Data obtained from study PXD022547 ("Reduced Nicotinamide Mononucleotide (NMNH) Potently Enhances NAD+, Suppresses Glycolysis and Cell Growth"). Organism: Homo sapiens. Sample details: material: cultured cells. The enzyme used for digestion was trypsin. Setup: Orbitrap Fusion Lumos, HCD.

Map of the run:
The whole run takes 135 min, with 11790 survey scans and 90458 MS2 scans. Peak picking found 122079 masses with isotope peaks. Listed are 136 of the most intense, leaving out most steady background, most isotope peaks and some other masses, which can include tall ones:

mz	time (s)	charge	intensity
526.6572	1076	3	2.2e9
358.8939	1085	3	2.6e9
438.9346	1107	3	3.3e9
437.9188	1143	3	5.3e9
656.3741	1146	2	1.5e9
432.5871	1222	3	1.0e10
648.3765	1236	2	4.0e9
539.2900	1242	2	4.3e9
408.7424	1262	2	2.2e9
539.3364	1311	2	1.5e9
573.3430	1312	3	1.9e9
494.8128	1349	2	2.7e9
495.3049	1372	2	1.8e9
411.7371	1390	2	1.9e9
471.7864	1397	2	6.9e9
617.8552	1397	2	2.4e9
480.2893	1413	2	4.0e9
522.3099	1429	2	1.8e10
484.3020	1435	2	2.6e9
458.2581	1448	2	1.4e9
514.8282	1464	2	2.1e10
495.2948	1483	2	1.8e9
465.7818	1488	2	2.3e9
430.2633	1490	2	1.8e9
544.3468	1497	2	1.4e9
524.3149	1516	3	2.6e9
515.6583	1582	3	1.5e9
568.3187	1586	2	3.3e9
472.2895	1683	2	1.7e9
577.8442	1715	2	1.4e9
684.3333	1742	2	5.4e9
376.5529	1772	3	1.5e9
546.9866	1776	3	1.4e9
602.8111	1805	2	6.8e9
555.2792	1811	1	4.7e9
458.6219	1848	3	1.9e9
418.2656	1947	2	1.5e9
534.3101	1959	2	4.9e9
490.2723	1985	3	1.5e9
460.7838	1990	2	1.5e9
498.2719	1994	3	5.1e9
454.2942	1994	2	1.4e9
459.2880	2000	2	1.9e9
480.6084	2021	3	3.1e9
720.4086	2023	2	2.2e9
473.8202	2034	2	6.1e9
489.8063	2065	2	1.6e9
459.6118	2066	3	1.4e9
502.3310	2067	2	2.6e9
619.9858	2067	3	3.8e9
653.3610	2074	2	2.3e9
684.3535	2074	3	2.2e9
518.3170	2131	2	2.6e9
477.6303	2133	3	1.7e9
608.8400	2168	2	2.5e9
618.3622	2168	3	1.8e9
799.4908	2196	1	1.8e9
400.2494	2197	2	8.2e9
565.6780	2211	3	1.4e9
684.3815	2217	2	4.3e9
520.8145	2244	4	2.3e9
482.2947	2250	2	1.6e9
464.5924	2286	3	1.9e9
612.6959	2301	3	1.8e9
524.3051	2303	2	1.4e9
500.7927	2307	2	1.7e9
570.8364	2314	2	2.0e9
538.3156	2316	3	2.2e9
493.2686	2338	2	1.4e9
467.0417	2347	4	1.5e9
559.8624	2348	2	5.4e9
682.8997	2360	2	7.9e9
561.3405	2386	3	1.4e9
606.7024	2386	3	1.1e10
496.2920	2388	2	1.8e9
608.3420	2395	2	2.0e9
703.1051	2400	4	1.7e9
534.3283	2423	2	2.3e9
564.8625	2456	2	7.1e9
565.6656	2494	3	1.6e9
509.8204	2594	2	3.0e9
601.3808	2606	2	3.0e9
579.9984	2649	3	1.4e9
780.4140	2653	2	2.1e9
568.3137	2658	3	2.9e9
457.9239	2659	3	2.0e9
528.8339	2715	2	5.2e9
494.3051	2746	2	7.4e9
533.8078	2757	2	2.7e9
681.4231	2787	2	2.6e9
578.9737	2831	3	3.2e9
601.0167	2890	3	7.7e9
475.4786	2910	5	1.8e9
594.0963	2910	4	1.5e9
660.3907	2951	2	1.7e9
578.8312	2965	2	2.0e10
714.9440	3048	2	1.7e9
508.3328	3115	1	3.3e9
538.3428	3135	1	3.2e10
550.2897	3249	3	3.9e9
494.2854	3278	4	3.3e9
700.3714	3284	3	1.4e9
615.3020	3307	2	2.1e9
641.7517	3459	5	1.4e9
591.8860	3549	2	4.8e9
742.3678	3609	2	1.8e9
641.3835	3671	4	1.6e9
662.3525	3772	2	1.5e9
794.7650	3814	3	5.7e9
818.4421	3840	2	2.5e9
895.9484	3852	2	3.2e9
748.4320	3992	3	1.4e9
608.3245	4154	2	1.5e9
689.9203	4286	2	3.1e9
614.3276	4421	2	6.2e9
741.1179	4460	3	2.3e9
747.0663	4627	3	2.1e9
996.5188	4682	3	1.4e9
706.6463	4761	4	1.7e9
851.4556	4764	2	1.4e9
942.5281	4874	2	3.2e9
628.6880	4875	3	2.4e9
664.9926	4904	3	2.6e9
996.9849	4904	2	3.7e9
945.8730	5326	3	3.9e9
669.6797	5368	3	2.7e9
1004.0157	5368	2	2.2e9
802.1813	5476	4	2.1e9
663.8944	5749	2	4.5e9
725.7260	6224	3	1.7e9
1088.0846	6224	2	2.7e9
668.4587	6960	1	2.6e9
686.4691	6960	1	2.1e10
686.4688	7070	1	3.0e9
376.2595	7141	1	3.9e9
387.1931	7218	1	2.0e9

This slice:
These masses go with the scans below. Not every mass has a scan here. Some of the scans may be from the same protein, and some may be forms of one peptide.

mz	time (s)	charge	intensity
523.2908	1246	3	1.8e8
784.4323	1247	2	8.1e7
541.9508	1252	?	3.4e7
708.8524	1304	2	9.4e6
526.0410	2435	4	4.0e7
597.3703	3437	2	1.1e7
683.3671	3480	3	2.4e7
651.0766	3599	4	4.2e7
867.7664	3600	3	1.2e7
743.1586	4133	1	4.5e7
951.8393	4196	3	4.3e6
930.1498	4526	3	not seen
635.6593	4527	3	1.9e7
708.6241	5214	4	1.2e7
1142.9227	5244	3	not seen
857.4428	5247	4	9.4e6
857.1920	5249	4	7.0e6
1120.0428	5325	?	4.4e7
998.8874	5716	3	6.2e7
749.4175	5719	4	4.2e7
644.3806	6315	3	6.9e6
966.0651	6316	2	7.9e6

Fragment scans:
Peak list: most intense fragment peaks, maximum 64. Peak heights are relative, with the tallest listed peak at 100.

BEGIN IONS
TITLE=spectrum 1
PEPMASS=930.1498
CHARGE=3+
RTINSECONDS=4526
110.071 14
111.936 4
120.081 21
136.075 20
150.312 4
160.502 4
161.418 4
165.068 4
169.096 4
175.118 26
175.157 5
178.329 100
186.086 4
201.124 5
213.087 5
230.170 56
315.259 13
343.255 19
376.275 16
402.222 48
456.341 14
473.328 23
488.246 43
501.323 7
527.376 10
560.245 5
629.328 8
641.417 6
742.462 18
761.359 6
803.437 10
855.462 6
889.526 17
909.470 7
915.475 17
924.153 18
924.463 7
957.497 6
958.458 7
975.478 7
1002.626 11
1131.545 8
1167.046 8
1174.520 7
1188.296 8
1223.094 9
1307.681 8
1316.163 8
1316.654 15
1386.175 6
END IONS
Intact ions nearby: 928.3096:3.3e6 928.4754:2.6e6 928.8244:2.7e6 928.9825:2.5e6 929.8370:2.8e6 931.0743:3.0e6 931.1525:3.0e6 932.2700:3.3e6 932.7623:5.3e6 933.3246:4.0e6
Peak annotations: {"y1": 175.118, "y6": 803.437, "y6^2": 402.222, "y8": 975.478, "y8^2": 488.246, "y13^2": 761.359, "y21^2": 1223.094, "b1": 343.255, "b2": 456.341, "b3": 527.376, "b4": 641.417, "b5": 742.462, "b6": 889.526, "b7": 1002.626, "y8-NH3": 958.458, "y10-NH3": 1174.520, "a1": 315.259, "precursor-NH3^3": 924.153, "internal AN": 186.086, "imm F": 120.081, "imm Y": 136.075, "whole tag": 230.170}
Best match: [+229.1629]-ILANTFITYTTQTDGDTRELER isolated at M+1
Estimated probability: 0.99
From: NF-X1-type zinc finger protein NFXL1 (NFXL1, Q6ZNB6)

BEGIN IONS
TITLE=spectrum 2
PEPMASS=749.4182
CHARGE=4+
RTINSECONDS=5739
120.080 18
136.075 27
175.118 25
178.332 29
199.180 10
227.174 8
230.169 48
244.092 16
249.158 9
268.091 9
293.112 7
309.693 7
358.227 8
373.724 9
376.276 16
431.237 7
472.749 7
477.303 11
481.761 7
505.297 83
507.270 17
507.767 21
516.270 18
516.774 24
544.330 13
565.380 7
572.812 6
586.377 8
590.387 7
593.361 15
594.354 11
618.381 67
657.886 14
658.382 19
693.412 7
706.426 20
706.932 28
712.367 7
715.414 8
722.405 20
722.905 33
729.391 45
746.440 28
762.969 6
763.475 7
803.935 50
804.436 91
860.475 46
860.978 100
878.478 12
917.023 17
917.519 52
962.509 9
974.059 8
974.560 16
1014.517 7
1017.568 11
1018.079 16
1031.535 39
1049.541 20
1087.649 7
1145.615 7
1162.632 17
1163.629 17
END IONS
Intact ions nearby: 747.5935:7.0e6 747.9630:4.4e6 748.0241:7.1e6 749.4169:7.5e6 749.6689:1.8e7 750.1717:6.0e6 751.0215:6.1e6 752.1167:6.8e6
Peak annotations: {"y1": 175.118, "y6": 729.391, "y8^2": 593.361, "y9^2": 657.886, "y10^2": 722.405, "y11^2": 803.935, "y12^2": 860.475, "y13^2": 917.023, "b2": 358.227, "b3": 505.297, "b4": 618.381, "b5": 746.440, "b7": 962.509, "b8": 1049.541, "b9": 1162.632, "y6-NH3": 712.367, "b8-H2O": 1031.535, "b9-NH3": 1145.615, "a3": 477.303, "a4": 590.387, "internal LI-CO": 199.180, "internal LI": 227.174, "internal QD": 244.092, "internal YE": 293.112, "internal EVK[+229.1629]": 586.377, "internal EEVK[+229.1629]": 715.414, "imm F": 120.080, "imm Y": 136.075, "whole tag": 230.169, "y9^2 iso1": 658.382, "y10^2 iso1": 722.905, "y11^2 iso1": 804.436, "b9 iso1": 1163.629}
Best match: [+229.1629]-AGFIQDTSLILYEEVK[+229.1629]PNLTER
Estimated probability: 0.99
From: Ubiquitin carboxyl-terminal hydrolase 7 (USP7, Q93009)

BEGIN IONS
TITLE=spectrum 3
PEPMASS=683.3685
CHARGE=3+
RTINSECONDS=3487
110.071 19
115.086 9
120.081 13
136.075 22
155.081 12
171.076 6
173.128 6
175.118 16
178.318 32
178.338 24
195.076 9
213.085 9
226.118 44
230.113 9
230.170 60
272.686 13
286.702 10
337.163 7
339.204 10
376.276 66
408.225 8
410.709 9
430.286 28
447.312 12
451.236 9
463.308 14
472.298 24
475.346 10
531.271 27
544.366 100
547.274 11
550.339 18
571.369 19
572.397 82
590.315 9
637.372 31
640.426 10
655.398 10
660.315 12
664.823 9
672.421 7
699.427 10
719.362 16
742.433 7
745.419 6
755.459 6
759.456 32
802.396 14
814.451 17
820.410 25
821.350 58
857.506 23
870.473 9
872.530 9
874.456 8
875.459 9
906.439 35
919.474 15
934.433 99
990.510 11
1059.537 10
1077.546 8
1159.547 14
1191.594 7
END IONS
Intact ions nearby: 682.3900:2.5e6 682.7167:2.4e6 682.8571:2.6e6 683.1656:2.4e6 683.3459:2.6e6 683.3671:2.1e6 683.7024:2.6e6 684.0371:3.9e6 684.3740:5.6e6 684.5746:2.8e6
Peak annotations: {"y1": 376.276, "y2": 475.346, "y3": 572.397, "y3^2": 286.702, "y6": 857.506, "b3": 590.315, "b4": 719.362, "b5": 820.410, "b6": 919.474, "b7": 990.510, "b8": 1077.546, "b9": 1191.594, "b5-H2O": 802.396, "b8-H2O": 1059.537, "whole tag": 230.170}
Best match: [+229.1629]-SC[+57.0215]LETVASNPGMPVK[+229.1629]
Estimated probability: 0.98
From: Serine/threonine-protein kinase greatwall (MASTL, Q96GX5)

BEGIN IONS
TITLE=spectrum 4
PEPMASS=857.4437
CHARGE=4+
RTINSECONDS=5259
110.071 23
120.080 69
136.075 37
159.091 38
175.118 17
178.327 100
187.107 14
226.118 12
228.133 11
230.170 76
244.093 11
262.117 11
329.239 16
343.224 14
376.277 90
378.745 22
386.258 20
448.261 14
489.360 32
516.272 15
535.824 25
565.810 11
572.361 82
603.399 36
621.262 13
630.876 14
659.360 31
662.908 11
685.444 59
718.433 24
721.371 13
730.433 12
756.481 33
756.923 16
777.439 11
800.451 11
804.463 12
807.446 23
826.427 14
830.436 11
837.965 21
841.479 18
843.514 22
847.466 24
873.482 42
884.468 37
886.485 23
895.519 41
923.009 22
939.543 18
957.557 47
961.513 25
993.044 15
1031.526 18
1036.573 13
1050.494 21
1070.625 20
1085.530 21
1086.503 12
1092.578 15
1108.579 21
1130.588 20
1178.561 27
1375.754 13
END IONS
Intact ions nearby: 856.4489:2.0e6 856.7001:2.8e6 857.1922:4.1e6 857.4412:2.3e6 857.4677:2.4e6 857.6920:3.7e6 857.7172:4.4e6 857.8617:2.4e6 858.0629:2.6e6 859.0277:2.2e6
Peak annotations: {"y1": 376.277, "y2": 489.360, "y3": 603.399, "y4": 718.433, "y5": 847.466, "y6": 961.513, "y7": 1108.579, "y17^2": 1085.530, "y18^2": 1178.561, "b1": 329.239, "b4": 572.361, "b5": 685.444, "b6": 756.481, "b7": 843.514, "b8": 957.557, "b8-H2O": 939.543, "internal NI": 228.133, "internal NE": 244.093, "internal FN": 262.117, "imm F": 120.080, "imm Y": 136.075, "imm W": 159.091, "whole tag": 230.170}
Best match: [+229.1629]-VTAAIASNIWAAYDRN[+0.9840]GNQAFNEDNLK[+229.1629] isolated at M+1
Estimated probability: 0.70
Not ruled out: [+229.1629]-VTAAIASNIWAAYDRNGN[+0.9840]QAFNEDNLK[+229.1629] isolated at M+1 0.15; none of these 0.15
From: Ragulator complex protein LAMTOR2 (LAMTOR2, Q9Y2Q5)

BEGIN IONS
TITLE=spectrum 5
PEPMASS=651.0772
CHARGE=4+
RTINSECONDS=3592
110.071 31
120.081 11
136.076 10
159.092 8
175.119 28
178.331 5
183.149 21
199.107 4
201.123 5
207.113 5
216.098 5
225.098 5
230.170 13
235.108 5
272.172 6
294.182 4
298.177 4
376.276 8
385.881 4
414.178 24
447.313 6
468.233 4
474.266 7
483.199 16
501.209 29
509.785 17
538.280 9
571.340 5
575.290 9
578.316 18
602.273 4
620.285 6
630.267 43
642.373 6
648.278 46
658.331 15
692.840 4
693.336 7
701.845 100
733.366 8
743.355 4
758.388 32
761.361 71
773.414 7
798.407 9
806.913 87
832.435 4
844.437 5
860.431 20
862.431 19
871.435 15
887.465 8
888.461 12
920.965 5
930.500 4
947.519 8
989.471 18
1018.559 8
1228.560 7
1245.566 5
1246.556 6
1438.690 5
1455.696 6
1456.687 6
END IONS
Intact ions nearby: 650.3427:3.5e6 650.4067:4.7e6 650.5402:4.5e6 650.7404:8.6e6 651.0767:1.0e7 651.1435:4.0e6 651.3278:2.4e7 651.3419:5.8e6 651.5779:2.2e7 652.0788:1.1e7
Peak annotations: {"y1": 175.119, "y5": 947.519, "y5^2": 474.266, "y6": 1018.559, "y6^2": 509.785, "y7^2": 578.316, "y7^3": 385.881, "y8^2": 658.331, "y9^2": 701.845, "y9^3": 468.233, "y10^2": 758.388, "y11^2": 806.913, "y11^3": 538.280, "y12^2": 871.435, "y13^2": 920.965, "b3": 414.178, "b4": 501.209, "b5": 648.278, "b6": 761.361, "b7": 860.431, "b8": 989.471, "y5-NH3": 930.500, "y9-H2O^2": 692.840, "y9-NH3^2": 693.336, "y11-NH3^2": 798.407, "y12-H2O^2": 862.431, "b4-H2O": 483.199, "b5-H2O": 630.267, "b6-H2O": 743.355, "a5": 620.285, "a6": 733.366, "a7": 832.435, "internal IS": 201.123, "internal SF-CO": 207.113, "internal HS": 225.098, "internal SF": 235.108, "internal PIS": 298.177, "internal WNK[+229.1629]D": 773.414, "imm H": 110.071, "imm F": 120.081, "imm Y": 136.076, "imm W": 159.092, "whole tag": 230.170}
Best match: [+42.0106]-AYHSFLVEPISC[+57.0215]HAWNK[+229.1629]DR
Estimated probability: 0.99
From: Actin-related protein 2/3 complex subunit 1B (ARPC1B, O15143)

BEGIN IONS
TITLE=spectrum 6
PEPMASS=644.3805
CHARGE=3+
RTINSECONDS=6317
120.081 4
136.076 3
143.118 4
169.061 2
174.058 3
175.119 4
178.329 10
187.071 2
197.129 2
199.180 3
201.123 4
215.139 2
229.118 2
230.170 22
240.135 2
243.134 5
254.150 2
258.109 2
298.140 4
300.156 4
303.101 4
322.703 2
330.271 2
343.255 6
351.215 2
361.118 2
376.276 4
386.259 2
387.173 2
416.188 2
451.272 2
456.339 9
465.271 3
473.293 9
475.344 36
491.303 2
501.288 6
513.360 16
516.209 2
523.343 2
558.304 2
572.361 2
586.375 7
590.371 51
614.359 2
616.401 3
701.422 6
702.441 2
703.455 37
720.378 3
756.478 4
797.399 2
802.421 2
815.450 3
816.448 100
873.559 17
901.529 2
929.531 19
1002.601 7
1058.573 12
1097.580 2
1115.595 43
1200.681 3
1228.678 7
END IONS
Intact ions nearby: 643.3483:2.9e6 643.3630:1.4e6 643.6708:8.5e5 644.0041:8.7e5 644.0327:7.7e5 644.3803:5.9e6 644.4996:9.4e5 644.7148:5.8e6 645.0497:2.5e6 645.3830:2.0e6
Peak annotations: {"y2": 475.344, "y3": 590.371, "y4": 703.455, "y6": 873.559, "y7": 1002.601, "b1": 343.255, "b2": 456.339, "b3": 513.360, "b5": 701.422, "b6": 816.448, "b7": 929.531, "b8": 1058.573, "b9": 1115.595, "b10": 1228.678, "y3-H2O": 572.361, "b9-H2O": 1097.580, "a10": 1200.681, "internal EG-H2O": 169.061, "internal EG": 187.071, "internal DI-CO": 201.123, "internal IE-CO": 215.139, "internal DI": 229.118, "internal IE": 243.134, "internal IEG": 300.156, "internal GMGD": 361.118, "internal DK[+229.1629]": 473.293, "internal IDK[+229.1629]": 586.375, "whole tag": 230.170}
Best match: [+229.1629]-LLGMGDIEGLIDK[+229.1629]V
Estimated probability: 0.99
From: Signal recognition particle subunit SRP54 (SRP54, P61011)

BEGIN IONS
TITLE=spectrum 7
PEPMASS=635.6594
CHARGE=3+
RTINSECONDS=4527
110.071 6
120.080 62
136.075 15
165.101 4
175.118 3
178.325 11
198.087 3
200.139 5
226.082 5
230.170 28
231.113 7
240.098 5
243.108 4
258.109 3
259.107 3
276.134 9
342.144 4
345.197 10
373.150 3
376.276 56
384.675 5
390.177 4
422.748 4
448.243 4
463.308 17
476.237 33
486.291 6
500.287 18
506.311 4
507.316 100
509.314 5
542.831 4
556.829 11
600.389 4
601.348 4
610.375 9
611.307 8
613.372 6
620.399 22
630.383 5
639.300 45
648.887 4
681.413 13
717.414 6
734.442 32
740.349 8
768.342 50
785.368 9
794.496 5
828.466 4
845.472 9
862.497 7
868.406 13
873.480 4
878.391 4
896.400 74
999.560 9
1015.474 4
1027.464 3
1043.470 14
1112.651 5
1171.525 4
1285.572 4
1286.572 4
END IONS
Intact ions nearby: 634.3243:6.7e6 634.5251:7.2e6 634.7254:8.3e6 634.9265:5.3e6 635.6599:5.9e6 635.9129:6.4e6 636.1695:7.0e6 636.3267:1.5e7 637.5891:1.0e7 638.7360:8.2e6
Peak annotations: {"y1": 376.276, "y2": 507.316, "y3": 620.399, "y4": 734.442, "y5": 862.497, "b1": 345.197, "b2": 476.237, "b3": 639.300, "b4": 768.342, "b5": 896.400, "b6": 1043.470, "b7": 1171.525, "b8": 1285.572, "y4-NH3": 717.414, "y5-NH3": 845.472, "b5-H2O": 878.391, "a2": 448.243, "a3": 611.307, "a4": 740.349, "a5": 868.406, "a6": 1015.474, "internal EQ-H2O": 240.098, "internal QN": 243.108, "internal EQ": 258.109, "internal QF": 276.134, "internal FQN": 390.177, "imm F": 120.080, "imm Y": 136.075, "whole tag": 230.170, "b8 iso1": 1286.572}
Best match: [+229.1629]-DMYEQFQNIMK[+229.1629]
Estimated probability: 0.99
From: Signal recognition particle subunit SRP54 (SRP54, P61011)

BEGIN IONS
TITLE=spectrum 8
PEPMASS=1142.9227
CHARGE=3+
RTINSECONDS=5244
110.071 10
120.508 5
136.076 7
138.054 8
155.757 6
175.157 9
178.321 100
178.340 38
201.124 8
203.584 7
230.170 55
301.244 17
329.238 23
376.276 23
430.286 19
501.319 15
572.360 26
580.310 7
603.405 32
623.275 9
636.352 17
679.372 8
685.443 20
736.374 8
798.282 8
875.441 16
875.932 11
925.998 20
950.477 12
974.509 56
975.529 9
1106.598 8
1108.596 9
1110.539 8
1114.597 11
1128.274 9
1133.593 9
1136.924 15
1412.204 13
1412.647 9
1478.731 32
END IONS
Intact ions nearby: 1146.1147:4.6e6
Peak annotations: {"y1": 376.276, "y3": 603.405, "y7": 1108.596, "y11": 1478.731, "y13^2": 875.441, "b1": 329.238, "b2": 430.286, "b3": 501.319, "b4": 572.360, "b5": 685.443, "b16^2": 974.509, "a1": 301.244, "precursor-NH3^3": 1136.924, "imm Y": 136.076, "whole tag": 230.170}
Best match: [+229.1629]-VTAAIASNIWAAYDRN[+0.9840]GNQAFNEDNLK[+229.1629] isolated at M+1
Estimated probability: 0.85
Not ruled out: none of these 0.15
From: Ragulator complex protein LAMTOR2 (LAMTOR2, Q9Y2Q5)

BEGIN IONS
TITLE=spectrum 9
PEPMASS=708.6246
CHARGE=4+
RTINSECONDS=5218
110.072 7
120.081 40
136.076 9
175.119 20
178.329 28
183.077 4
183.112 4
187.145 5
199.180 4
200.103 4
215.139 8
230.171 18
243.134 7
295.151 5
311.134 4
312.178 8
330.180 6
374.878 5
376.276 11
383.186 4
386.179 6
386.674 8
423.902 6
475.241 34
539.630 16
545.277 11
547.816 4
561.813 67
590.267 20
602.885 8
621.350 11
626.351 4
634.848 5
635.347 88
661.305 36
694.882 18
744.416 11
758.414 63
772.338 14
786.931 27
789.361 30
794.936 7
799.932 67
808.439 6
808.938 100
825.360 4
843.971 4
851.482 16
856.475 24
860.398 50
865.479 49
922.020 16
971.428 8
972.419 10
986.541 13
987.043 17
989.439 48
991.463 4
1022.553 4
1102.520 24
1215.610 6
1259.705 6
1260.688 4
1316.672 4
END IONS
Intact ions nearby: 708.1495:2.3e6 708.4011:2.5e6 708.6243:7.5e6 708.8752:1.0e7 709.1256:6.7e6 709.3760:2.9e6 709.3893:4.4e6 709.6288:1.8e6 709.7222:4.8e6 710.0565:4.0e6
Peak annotations: {"y1": 175.119, "y2": 312.178, "y3": 475.241, "y4": 590.267, "y5": 661.305, "y6": 789.361, "y7": 860.398, "y8": 989.439, "y9": 1102.520, "y10": 1215.610, "y11": 1316.672, "b3": 545.277, "b6^2": 561.813, "b7^2": 635.347, "b9^2": 758.414, "b10^2": 808.938, "b11^2": 865.479, "b12^2": 922.020, "b13^2": 986.541, "y2-NH3": 295.151, "y6-NH3": 772.338, "y6-H2O^2": 386.179, "y6-NH3^2": 386.674, "y8-H2O": 971.428, "y8-NH3": 972.419, "b10-H2O^2": 799.932, "b11-H2O^2": 856.475, "internal TL-CO": 187.145, "internal AQ": 200.103, "internal TL": 215.139, "internal LE": 243.134, "imm H": 110.072, "imm F": 120.081, "imm Y": 136.076, "whole tag": 230.171, "b13^2 iso1": 987.043}
Best match: [+229.1629]-EGEYGK[+229.1629]FFVTLLEAQADYHR
Estimated probability: 0.99
From: Rho GTPase-activating protein 17 (ARHGAP17, Q68EM7)

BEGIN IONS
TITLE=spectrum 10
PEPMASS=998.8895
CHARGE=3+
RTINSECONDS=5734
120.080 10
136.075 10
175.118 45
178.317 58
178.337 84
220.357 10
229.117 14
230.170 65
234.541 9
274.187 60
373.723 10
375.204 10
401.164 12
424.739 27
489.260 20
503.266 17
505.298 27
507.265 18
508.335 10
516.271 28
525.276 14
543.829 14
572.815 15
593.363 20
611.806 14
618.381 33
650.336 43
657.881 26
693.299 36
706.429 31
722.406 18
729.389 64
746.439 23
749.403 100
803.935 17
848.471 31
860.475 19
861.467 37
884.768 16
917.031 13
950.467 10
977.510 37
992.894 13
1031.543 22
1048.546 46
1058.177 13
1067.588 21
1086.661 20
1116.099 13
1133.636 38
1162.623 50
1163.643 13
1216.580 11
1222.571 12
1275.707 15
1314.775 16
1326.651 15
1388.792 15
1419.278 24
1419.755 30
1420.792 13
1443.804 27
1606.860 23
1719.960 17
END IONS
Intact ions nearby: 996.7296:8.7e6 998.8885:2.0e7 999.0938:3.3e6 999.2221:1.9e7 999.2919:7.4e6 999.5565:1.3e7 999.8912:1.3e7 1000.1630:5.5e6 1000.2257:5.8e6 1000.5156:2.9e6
The same neutral mass as scan 2, at another charge and at about the same time. The peaks in common include scan 2's y1, y6, y8^2, y9^2, y10^2, y11^2, y12^2 and y13^2.
Peak annotations: {"y1": 175.118, "y6": 729.389, "y7": 1086.661, "y7^2": 543.829, "y8^2": 593.363, "y9": 1314.775, "y9^2": 657.881, "y10": 1443.804, "y10^2": 722.406, "y11": 1606.860, "y11^2": 803.935, "y12": 1719.960, "y12^2": 860.475, "y13^2": 917.031, "y16^2": 1067.588, "b3": 505.298, "b4": 618.381, "b5": 746.439, "b6": 861.467, "b9": 1162.623, "b10": 1275.707, "b11": 1388.792, "b16^2": 1133.636, "y17-H2O^2": 1116.099, "b8-H2O": 1031.543, "precursor-H2O^3": 992.894, "internal EV": 229.117, "imm F": 120.080, "imm Y": 136.075, "whole tag": 230.170}
Best match: [+229.1629]-AGFIQDTSLILYEEVK[+229.1629]PNLTER
Estimated probability: 0.99
From: Ubiquitin carboxyl-terminal hydrolase 7 (USP7, Q93009)

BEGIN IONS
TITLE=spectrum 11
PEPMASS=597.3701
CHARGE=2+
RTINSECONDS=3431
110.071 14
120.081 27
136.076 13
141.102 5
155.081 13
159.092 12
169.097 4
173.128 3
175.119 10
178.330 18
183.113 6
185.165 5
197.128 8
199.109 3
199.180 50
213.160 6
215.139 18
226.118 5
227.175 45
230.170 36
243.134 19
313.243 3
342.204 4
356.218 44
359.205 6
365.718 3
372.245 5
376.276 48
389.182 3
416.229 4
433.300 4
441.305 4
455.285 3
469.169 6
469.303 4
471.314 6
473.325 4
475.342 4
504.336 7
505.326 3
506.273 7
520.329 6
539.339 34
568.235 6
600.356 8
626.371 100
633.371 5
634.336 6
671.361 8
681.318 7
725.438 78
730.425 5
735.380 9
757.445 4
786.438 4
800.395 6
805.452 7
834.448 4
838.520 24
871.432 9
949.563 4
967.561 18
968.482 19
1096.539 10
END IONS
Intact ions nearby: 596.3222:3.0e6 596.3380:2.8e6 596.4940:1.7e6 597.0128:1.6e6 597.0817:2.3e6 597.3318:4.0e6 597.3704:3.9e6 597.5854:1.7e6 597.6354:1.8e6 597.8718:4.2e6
Peak annotations: {"y1": 376.276, "y2": 539.339, "y3": 626.371, "y4": 725.438, "y5": 838.520, "y6": 967.561, "b2": 227.175, "b3": 356.218, "b4": 469.303, "y6-H2O": 949.563, "a2": 199.180, "a4": 441.305, "internal IV-CO": 185.165, "internal IV": 213.160, "internal LE-CO": 215.139, "internal LE": 243.134, "internal EIV": 342.204, "internal LEIV": 455.285, "imm Y": 136.076, "whole tag": 230.170}
Best match: LLEIVSYK[+229.1629]
Estimated probability: 0.99
From: Ubiquitin carboxyl-terminal hydrolase 7 (USP7, Q93009)

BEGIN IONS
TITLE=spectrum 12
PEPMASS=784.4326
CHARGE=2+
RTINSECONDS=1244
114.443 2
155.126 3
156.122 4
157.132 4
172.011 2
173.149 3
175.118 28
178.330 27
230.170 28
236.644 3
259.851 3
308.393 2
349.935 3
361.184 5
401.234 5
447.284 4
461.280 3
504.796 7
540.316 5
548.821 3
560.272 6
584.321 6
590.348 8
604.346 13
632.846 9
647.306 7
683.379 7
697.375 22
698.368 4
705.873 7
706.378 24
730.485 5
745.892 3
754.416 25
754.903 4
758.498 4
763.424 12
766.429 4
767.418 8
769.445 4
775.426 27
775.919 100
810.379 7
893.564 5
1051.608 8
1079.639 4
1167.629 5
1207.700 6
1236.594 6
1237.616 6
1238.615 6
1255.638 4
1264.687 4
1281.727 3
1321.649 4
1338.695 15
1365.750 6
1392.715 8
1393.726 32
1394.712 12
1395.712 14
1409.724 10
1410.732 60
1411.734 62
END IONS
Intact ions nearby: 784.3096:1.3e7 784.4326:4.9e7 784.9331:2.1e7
Peak annotations: {"y1": 175.118, "y3": 361.184, "y5": 560.272, "y6": 647.306, "y7": 810.379, "y8": 1167.629, "y8^2": 584.321, "b2": 401.234, "b3": 758.498, "b5^2": 504.796, "b6": 1079.639, "b6^2": 540.316, "b7": 1207.700, "b7^2": 604.346, "b8": 1264.687, "b8^2": 632.846, "b9": 1393.726, "b9^2": 697.375, "a3": 730.485, "a9": 1365.750, "precursor-H2O^2": 775.426, "precursor-NH3^2": 775.919, "whole tag": 230.170}
Best match: [+229.1629]-GNK[+229.1629]YSAQGER
Estimated probability: 0.99
From: Eukaryotic translation elongation factor 1 epsilon-1 (EEF1E1, O43324)

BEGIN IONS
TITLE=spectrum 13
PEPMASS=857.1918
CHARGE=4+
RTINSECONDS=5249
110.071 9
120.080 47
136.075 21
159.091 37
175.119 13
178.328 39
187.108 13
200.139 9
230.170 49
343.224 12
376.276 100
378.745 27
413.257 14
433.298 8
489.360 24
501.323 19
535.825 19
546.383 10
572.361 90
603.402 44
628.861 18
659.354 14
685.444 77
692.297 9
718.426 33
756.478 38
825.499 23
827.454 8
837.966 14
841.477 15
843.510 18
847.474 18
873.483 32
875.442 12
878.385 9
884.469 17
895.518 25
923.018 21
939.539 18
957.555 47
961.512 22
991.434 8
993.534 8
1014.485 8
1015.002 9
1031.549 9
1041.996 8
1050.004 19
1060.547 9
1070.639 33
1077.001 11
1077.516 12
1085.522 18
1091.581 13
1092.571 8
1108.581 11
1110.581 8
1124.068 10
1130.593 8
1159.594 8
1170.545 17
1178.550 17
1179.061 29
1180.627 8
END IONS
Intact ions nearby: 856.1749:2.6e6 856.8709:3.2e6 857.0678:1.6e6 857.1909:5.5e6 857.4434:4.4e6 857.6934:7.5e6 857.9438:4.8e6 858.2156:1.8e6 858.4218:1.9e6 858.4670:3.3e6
Peak annotations: {"y1": 376.276, "y2": 489.360, "y3": 603.402, "y4": 718.426, "y5": 847.474, "y6": 961.512, "y7": 1108.581, "y13^2": 875.442, "y15^2": 1014.485, "y16^2": 1050.004, "y17^2": 1085.522, "y18^2": 1178.550, "b3": 501.323, "b4": 572.361, "b5": 685.444, "b6": 756.478, "b7": 843.510, "b8": 957.555, "b9": 1070.639, "b19^2": 1124.068, "b20^2": 1159.594, "y17-NH3^2": 1077.001, "b7-H2O": 825.499, "b8-H2O": 939.539, "imm F": 120.080, "imm Y": 136.075, "imm W": 159.091, "whole tag": 230.170, "y18^2 iso1": 1179.061}
Best match: [+229.1629]-VTAAIASNIWAAYDRN[+0.9840]GNQAFNEDNLK[+229.1629]
Estimated probability: 0.80
Not ruled out: [+229.1629]-VTAAIASNIWAAYDRNGN[+0.9840]QAFNEDNLK[+229.1629] 0.15
The doubt is over which residue is modified.
From: Ragulator complex protein LAMTOR2 (LAMTOR2, Q9Y2Q5)

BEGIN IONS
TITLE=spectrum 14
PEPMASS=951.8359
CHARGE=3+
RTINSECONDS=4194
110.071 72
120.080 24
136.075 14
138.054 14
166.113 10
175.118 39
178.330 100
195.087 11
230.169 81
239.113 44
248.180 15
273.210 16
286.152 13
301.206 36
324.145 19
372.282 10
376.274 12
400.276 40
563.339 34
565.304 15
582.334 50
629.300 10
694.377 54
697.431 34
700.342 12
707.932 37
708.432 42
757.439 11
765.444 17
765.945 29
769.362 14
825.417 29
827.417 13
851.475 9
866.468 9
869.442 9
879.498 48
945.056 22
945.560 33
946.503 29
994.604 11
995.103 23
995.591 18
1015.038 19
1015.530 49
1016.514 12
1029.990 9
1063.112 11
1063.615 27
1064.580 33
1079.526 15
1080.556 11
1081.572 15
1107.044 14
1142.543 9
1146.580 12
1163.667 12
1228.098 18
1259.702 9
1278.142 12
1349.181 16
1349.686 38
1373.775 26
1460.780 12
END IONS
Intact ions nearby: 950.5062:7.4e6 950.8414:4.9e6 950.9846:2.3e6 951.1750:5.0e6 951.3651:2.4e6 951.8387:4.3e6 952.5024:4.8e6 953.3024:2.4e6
Peak annotations: {"y1": 175.118, "y6": 697.431, "y11^2": 707.932, "y12^2": 765.444, "y14^2": 851.475, "y17^2": 1015.038, "y18^2": 1080.556, "b1": 301.206, "b2": 400.276, "b3": 563.339, "b4": 694.377, "b5": 825.417, "y2-NH3": 286.152, "a1": 273.210, "a2": 372.282, "imm Y": 136.075, "whole tag": 230.169, "y11^2 iso1": 708.432, "y12^2 iso1": 765.945}
Best match: [+229.1629]-AVYMMPTEGDDSSK[+229.1629]SVPLALQR
Estimated probability: 0.90
From: Ubiquitin carboxyl-terminal hydrolase 7 (USP7, Q93009)

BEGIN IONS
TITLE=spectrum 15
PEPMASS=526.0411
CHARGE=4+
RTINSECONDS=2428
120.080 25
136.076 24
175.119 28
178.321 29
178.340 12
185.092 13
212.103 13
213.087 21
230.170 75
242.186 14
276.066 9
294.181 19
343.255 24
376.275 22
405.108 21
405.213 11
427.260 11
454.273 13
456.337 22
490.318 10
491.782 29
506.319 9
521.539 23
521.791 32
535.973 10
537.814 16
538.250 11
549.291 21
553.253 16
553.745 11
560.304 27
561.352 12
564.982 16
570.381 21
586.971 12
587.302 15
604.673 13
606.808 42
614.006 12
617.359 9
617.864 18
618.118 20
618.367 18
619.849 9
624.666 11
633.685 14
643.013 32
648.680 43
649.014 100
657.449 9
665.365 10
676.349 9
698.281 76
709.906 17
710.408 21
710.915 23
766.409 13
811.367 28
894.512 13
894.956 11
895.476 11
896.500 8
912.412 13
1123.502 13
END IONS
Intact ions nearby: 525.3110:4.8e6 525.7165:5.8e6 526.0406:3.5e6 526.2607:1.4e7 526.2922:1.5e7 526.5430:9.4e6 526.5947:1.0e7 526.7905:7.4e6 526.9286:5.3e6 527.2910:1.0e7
Peak annotations: {"y1": 175.119, "y5^2": 427.260, "y6^2": 491.782, "y7^2": 549.291, "y8^2": 606.808, "y12^3": 586.971, "b1": 343.255, "b2": 456.337, "b3": 570.381, "b7^2": 560.304, "b9^3": 535.973, "b10^3": 564.982, "b11^3": 614.006, "b12^3": 643.013, "y9-NH3^2": 676.349, "precursor-H2O^4": 521.539, "precursor-NH3^4": 521.791, "imm F": 120.080, "imm Y": 136.076, "whole tag": 230.170, "y12^3 iso1": 587.302}
Best match: [+229.1629]-IINYRDDEK[+229.1629]SFSR
Estimated probability: 0.99
From: Ubiquitin carboxyl-terminal hydrolase 7 (USP7, Q93009)

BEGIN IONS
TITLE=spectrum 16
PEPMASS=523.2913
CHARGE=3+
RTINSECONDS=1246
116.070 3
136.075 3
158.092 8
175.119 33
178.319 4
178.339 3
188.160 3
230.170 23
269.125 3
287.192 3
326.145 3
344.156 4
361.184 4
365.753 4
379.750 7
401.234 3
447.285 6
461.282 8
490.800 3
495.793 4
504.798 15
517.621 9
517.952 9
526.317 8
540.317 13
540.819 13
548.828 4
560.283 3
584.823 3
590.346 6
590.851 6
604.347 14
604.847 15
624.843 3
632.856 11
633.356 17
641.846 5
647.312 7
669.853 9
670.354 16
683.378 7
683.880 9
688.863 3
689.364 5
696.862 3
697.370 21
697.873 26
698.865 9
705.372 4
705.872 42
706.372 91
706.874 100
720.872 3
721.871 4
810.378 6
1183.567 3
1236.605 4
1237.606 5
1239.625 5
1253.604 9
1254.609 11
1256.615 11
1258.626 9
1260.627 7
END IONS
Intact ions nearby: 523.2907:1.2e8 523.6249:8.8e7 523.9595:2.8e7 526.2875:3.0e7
Same neutral mass as scan 12, at another charge and at about the same time. Shared peaks include that scan's b6^2, b7^2, b8^2, y1, y3, y5, y6 and y7.
Peak annotations: {"y1": 175.119, "y3": 361.184, "y5": 560.283, "y6": 647.312, "y7": 810.378, "b1": 287.192, "b2": 401.234, "b3^2": 379.750, "b4^2": 461.282, "b5^2": 504.798, "b6^2": 540.317, "b7^2": 604.347, "b8^2": 632.856, "y1-NH3": 158.092, "y3-NH3": 344.156, "b5-H2O^2": 495.793, "b9-NH3^2": 688.863, "precursor-NH3^3": 517.621, "imm Y": 136.075, "whole tag": 230.170, "precursor-NH3^3 iso1": 517.952, "b6^2 iso1": 540.819, "b7^2 iso1": 604.847, "b8^2 iso1": 633.356, "b9-NH3^2 iso1": 689.364}
Best match: [+229.1629]-GNK[+229.1629]YSAQGER
Estimated probability: 0.99
From: Eukaryotic translation elongation factor 1 epsilon-1 (EEF1E1, O43324)

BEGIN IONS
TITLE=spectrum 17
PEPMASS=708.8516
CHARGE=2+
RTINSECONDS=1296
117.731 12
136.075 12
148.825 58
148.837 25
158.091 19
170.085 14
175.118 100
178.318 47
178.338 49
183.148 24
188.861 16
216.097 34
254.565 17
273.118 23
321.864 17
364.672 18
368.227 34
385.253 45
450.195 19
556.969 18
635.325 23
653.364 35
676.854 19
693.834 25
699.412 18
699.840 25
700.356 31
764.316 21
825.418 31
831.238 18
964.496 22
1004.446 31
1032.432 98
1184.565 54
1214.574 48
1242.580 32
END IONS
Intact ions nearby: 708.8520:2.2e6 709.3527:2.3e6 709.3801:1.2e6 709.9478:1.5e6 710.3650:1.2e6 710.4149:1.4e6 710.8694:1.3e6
Peak annotations: {"y1": 175.118, "y3": 385.253, "y6": 653.364, "y8": 825.418, "b2": 216.097, "b3": 273.118, "b7": 764.316, "b10": 1032.432, "b12": 1242.580, "y1-NH3": 158.091, "y3-NH3": 368.227, "y9-NH3": 964.496, "y11-NH3": 1184.565, "a10": 1004.446, "precursor-H2O^2": 699.840, "imm Y": 136.075}
Best match: SQGYRDGPGNPLR
Estimated probability: 0.99
From: Ubiquitin carboxyl-terminal hydrolase 7 (USP7, Q93009)

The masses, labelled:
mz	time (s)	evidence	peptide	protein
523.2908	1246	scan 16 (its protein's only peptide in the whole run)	[+229.1629]-GNK[+229.1629]YSAQGER	EEF1E1 (rests on one peptide)
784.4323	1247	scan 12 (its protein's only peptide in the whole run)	[+229.1629]-GNK[+229.1629]YSAQGER	EEF1E1 (rests on one peptide)
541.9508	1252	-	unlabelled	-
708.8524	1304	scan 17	SQGYRDGPGNPLR	USP7
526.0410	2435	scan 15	[+229.1629]-IINYRDDEK[+229.1629]SFSR	USP7
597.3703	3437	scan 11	LLEIVSYK[+229.1629]	USP7
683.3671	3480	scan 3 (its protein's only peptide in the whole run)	[+229.1629]-SC[+57.0215]LETVASNPGMPVK[+229.1629]	MASTL (rests on one peptide)
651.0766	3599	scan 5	[+42.0106]-AYHSFLVEPISC[+57.0215]HAWNK[+229.1629]DR	ARPC1B
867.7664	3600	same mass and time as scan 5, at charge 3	[+42.0106]-AYHSFLVEPISC[+57.0215]HAWNK[+229.1629]DR	ARPC1B
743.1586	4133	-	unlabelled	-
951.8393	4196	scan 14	[+229.1629]-AVYMMPTEGDDSSK[+229.1629]SVPLALQR	USP7
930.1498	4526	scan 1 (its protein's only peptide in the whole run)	[+229.1629]-ILANTFITYTTQTDGDTRELER isolated at M+1	NFXL1 (rests on one peptide)
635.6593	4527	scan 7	[+229.1629]-DMYEQFQNIMK[+229.1629]	SRP54
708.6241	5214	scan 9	[+229.1629]-EGEYGK[+229.1629]FFVTLLEAQADYHR	ARHGAP17
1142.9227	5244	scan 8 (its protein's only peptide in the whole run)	[+229.1629]-VTAAIASNIWAAYDRN[+0.9840]GNQAFNEDNLK[+229.1629] isolated at M+1	LAMTOR2 (rests on one peptide)
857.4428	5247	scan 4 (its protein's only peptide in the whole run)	[+229.1629]-VTAAIASNIWAAYDRN[+0.9840]GNQAFNEDNLK[+229.1629] isolated at M+1 (uncertain)	LAMTOR2 (rests on one peptide)
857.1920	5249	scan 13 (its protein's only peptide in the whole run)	[+229.1629]-VTAAIASNIWAAYDRN[+0.9840]GNQAFNEDNLK[+229.1629] (site uncertain)	LAMTOR2 (rests on one peptide)
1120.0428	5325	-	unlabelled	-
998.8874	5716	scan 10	[+229.1629]-AGFIQDTSLILYEEVK[+229.1629]PNLTER	USP7
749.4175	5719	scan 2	[+229.1629]-AGFIQDTSLILYEEVK[+229.1629]PNLTER	USP7
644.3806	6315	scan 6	[+229.1629]-LLGMGDIEGLIDK[+229.1629]V	SRP54
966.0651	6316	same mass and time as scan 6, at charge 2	[+229.1629]-LLGMGDIEGLIDK[+229.1629]V	SRP54

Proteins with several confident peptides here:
- Scans 2, 10, 11, 14, 15 and 17: 5 peptides of Ubiquitin carboxyl-terminal hydrolase 7 (USP7, Q93009). These scans cover residues 140-152, 241-262, 724-745, 842-854 and 941-948 of its 1102 residues.
- Scans 6 and 7: 2 peptides of Signal recognition particle subunit SRP54 (SRP54, P61011). These scans cover residues 294-307 and 331-341 of its 504 residues.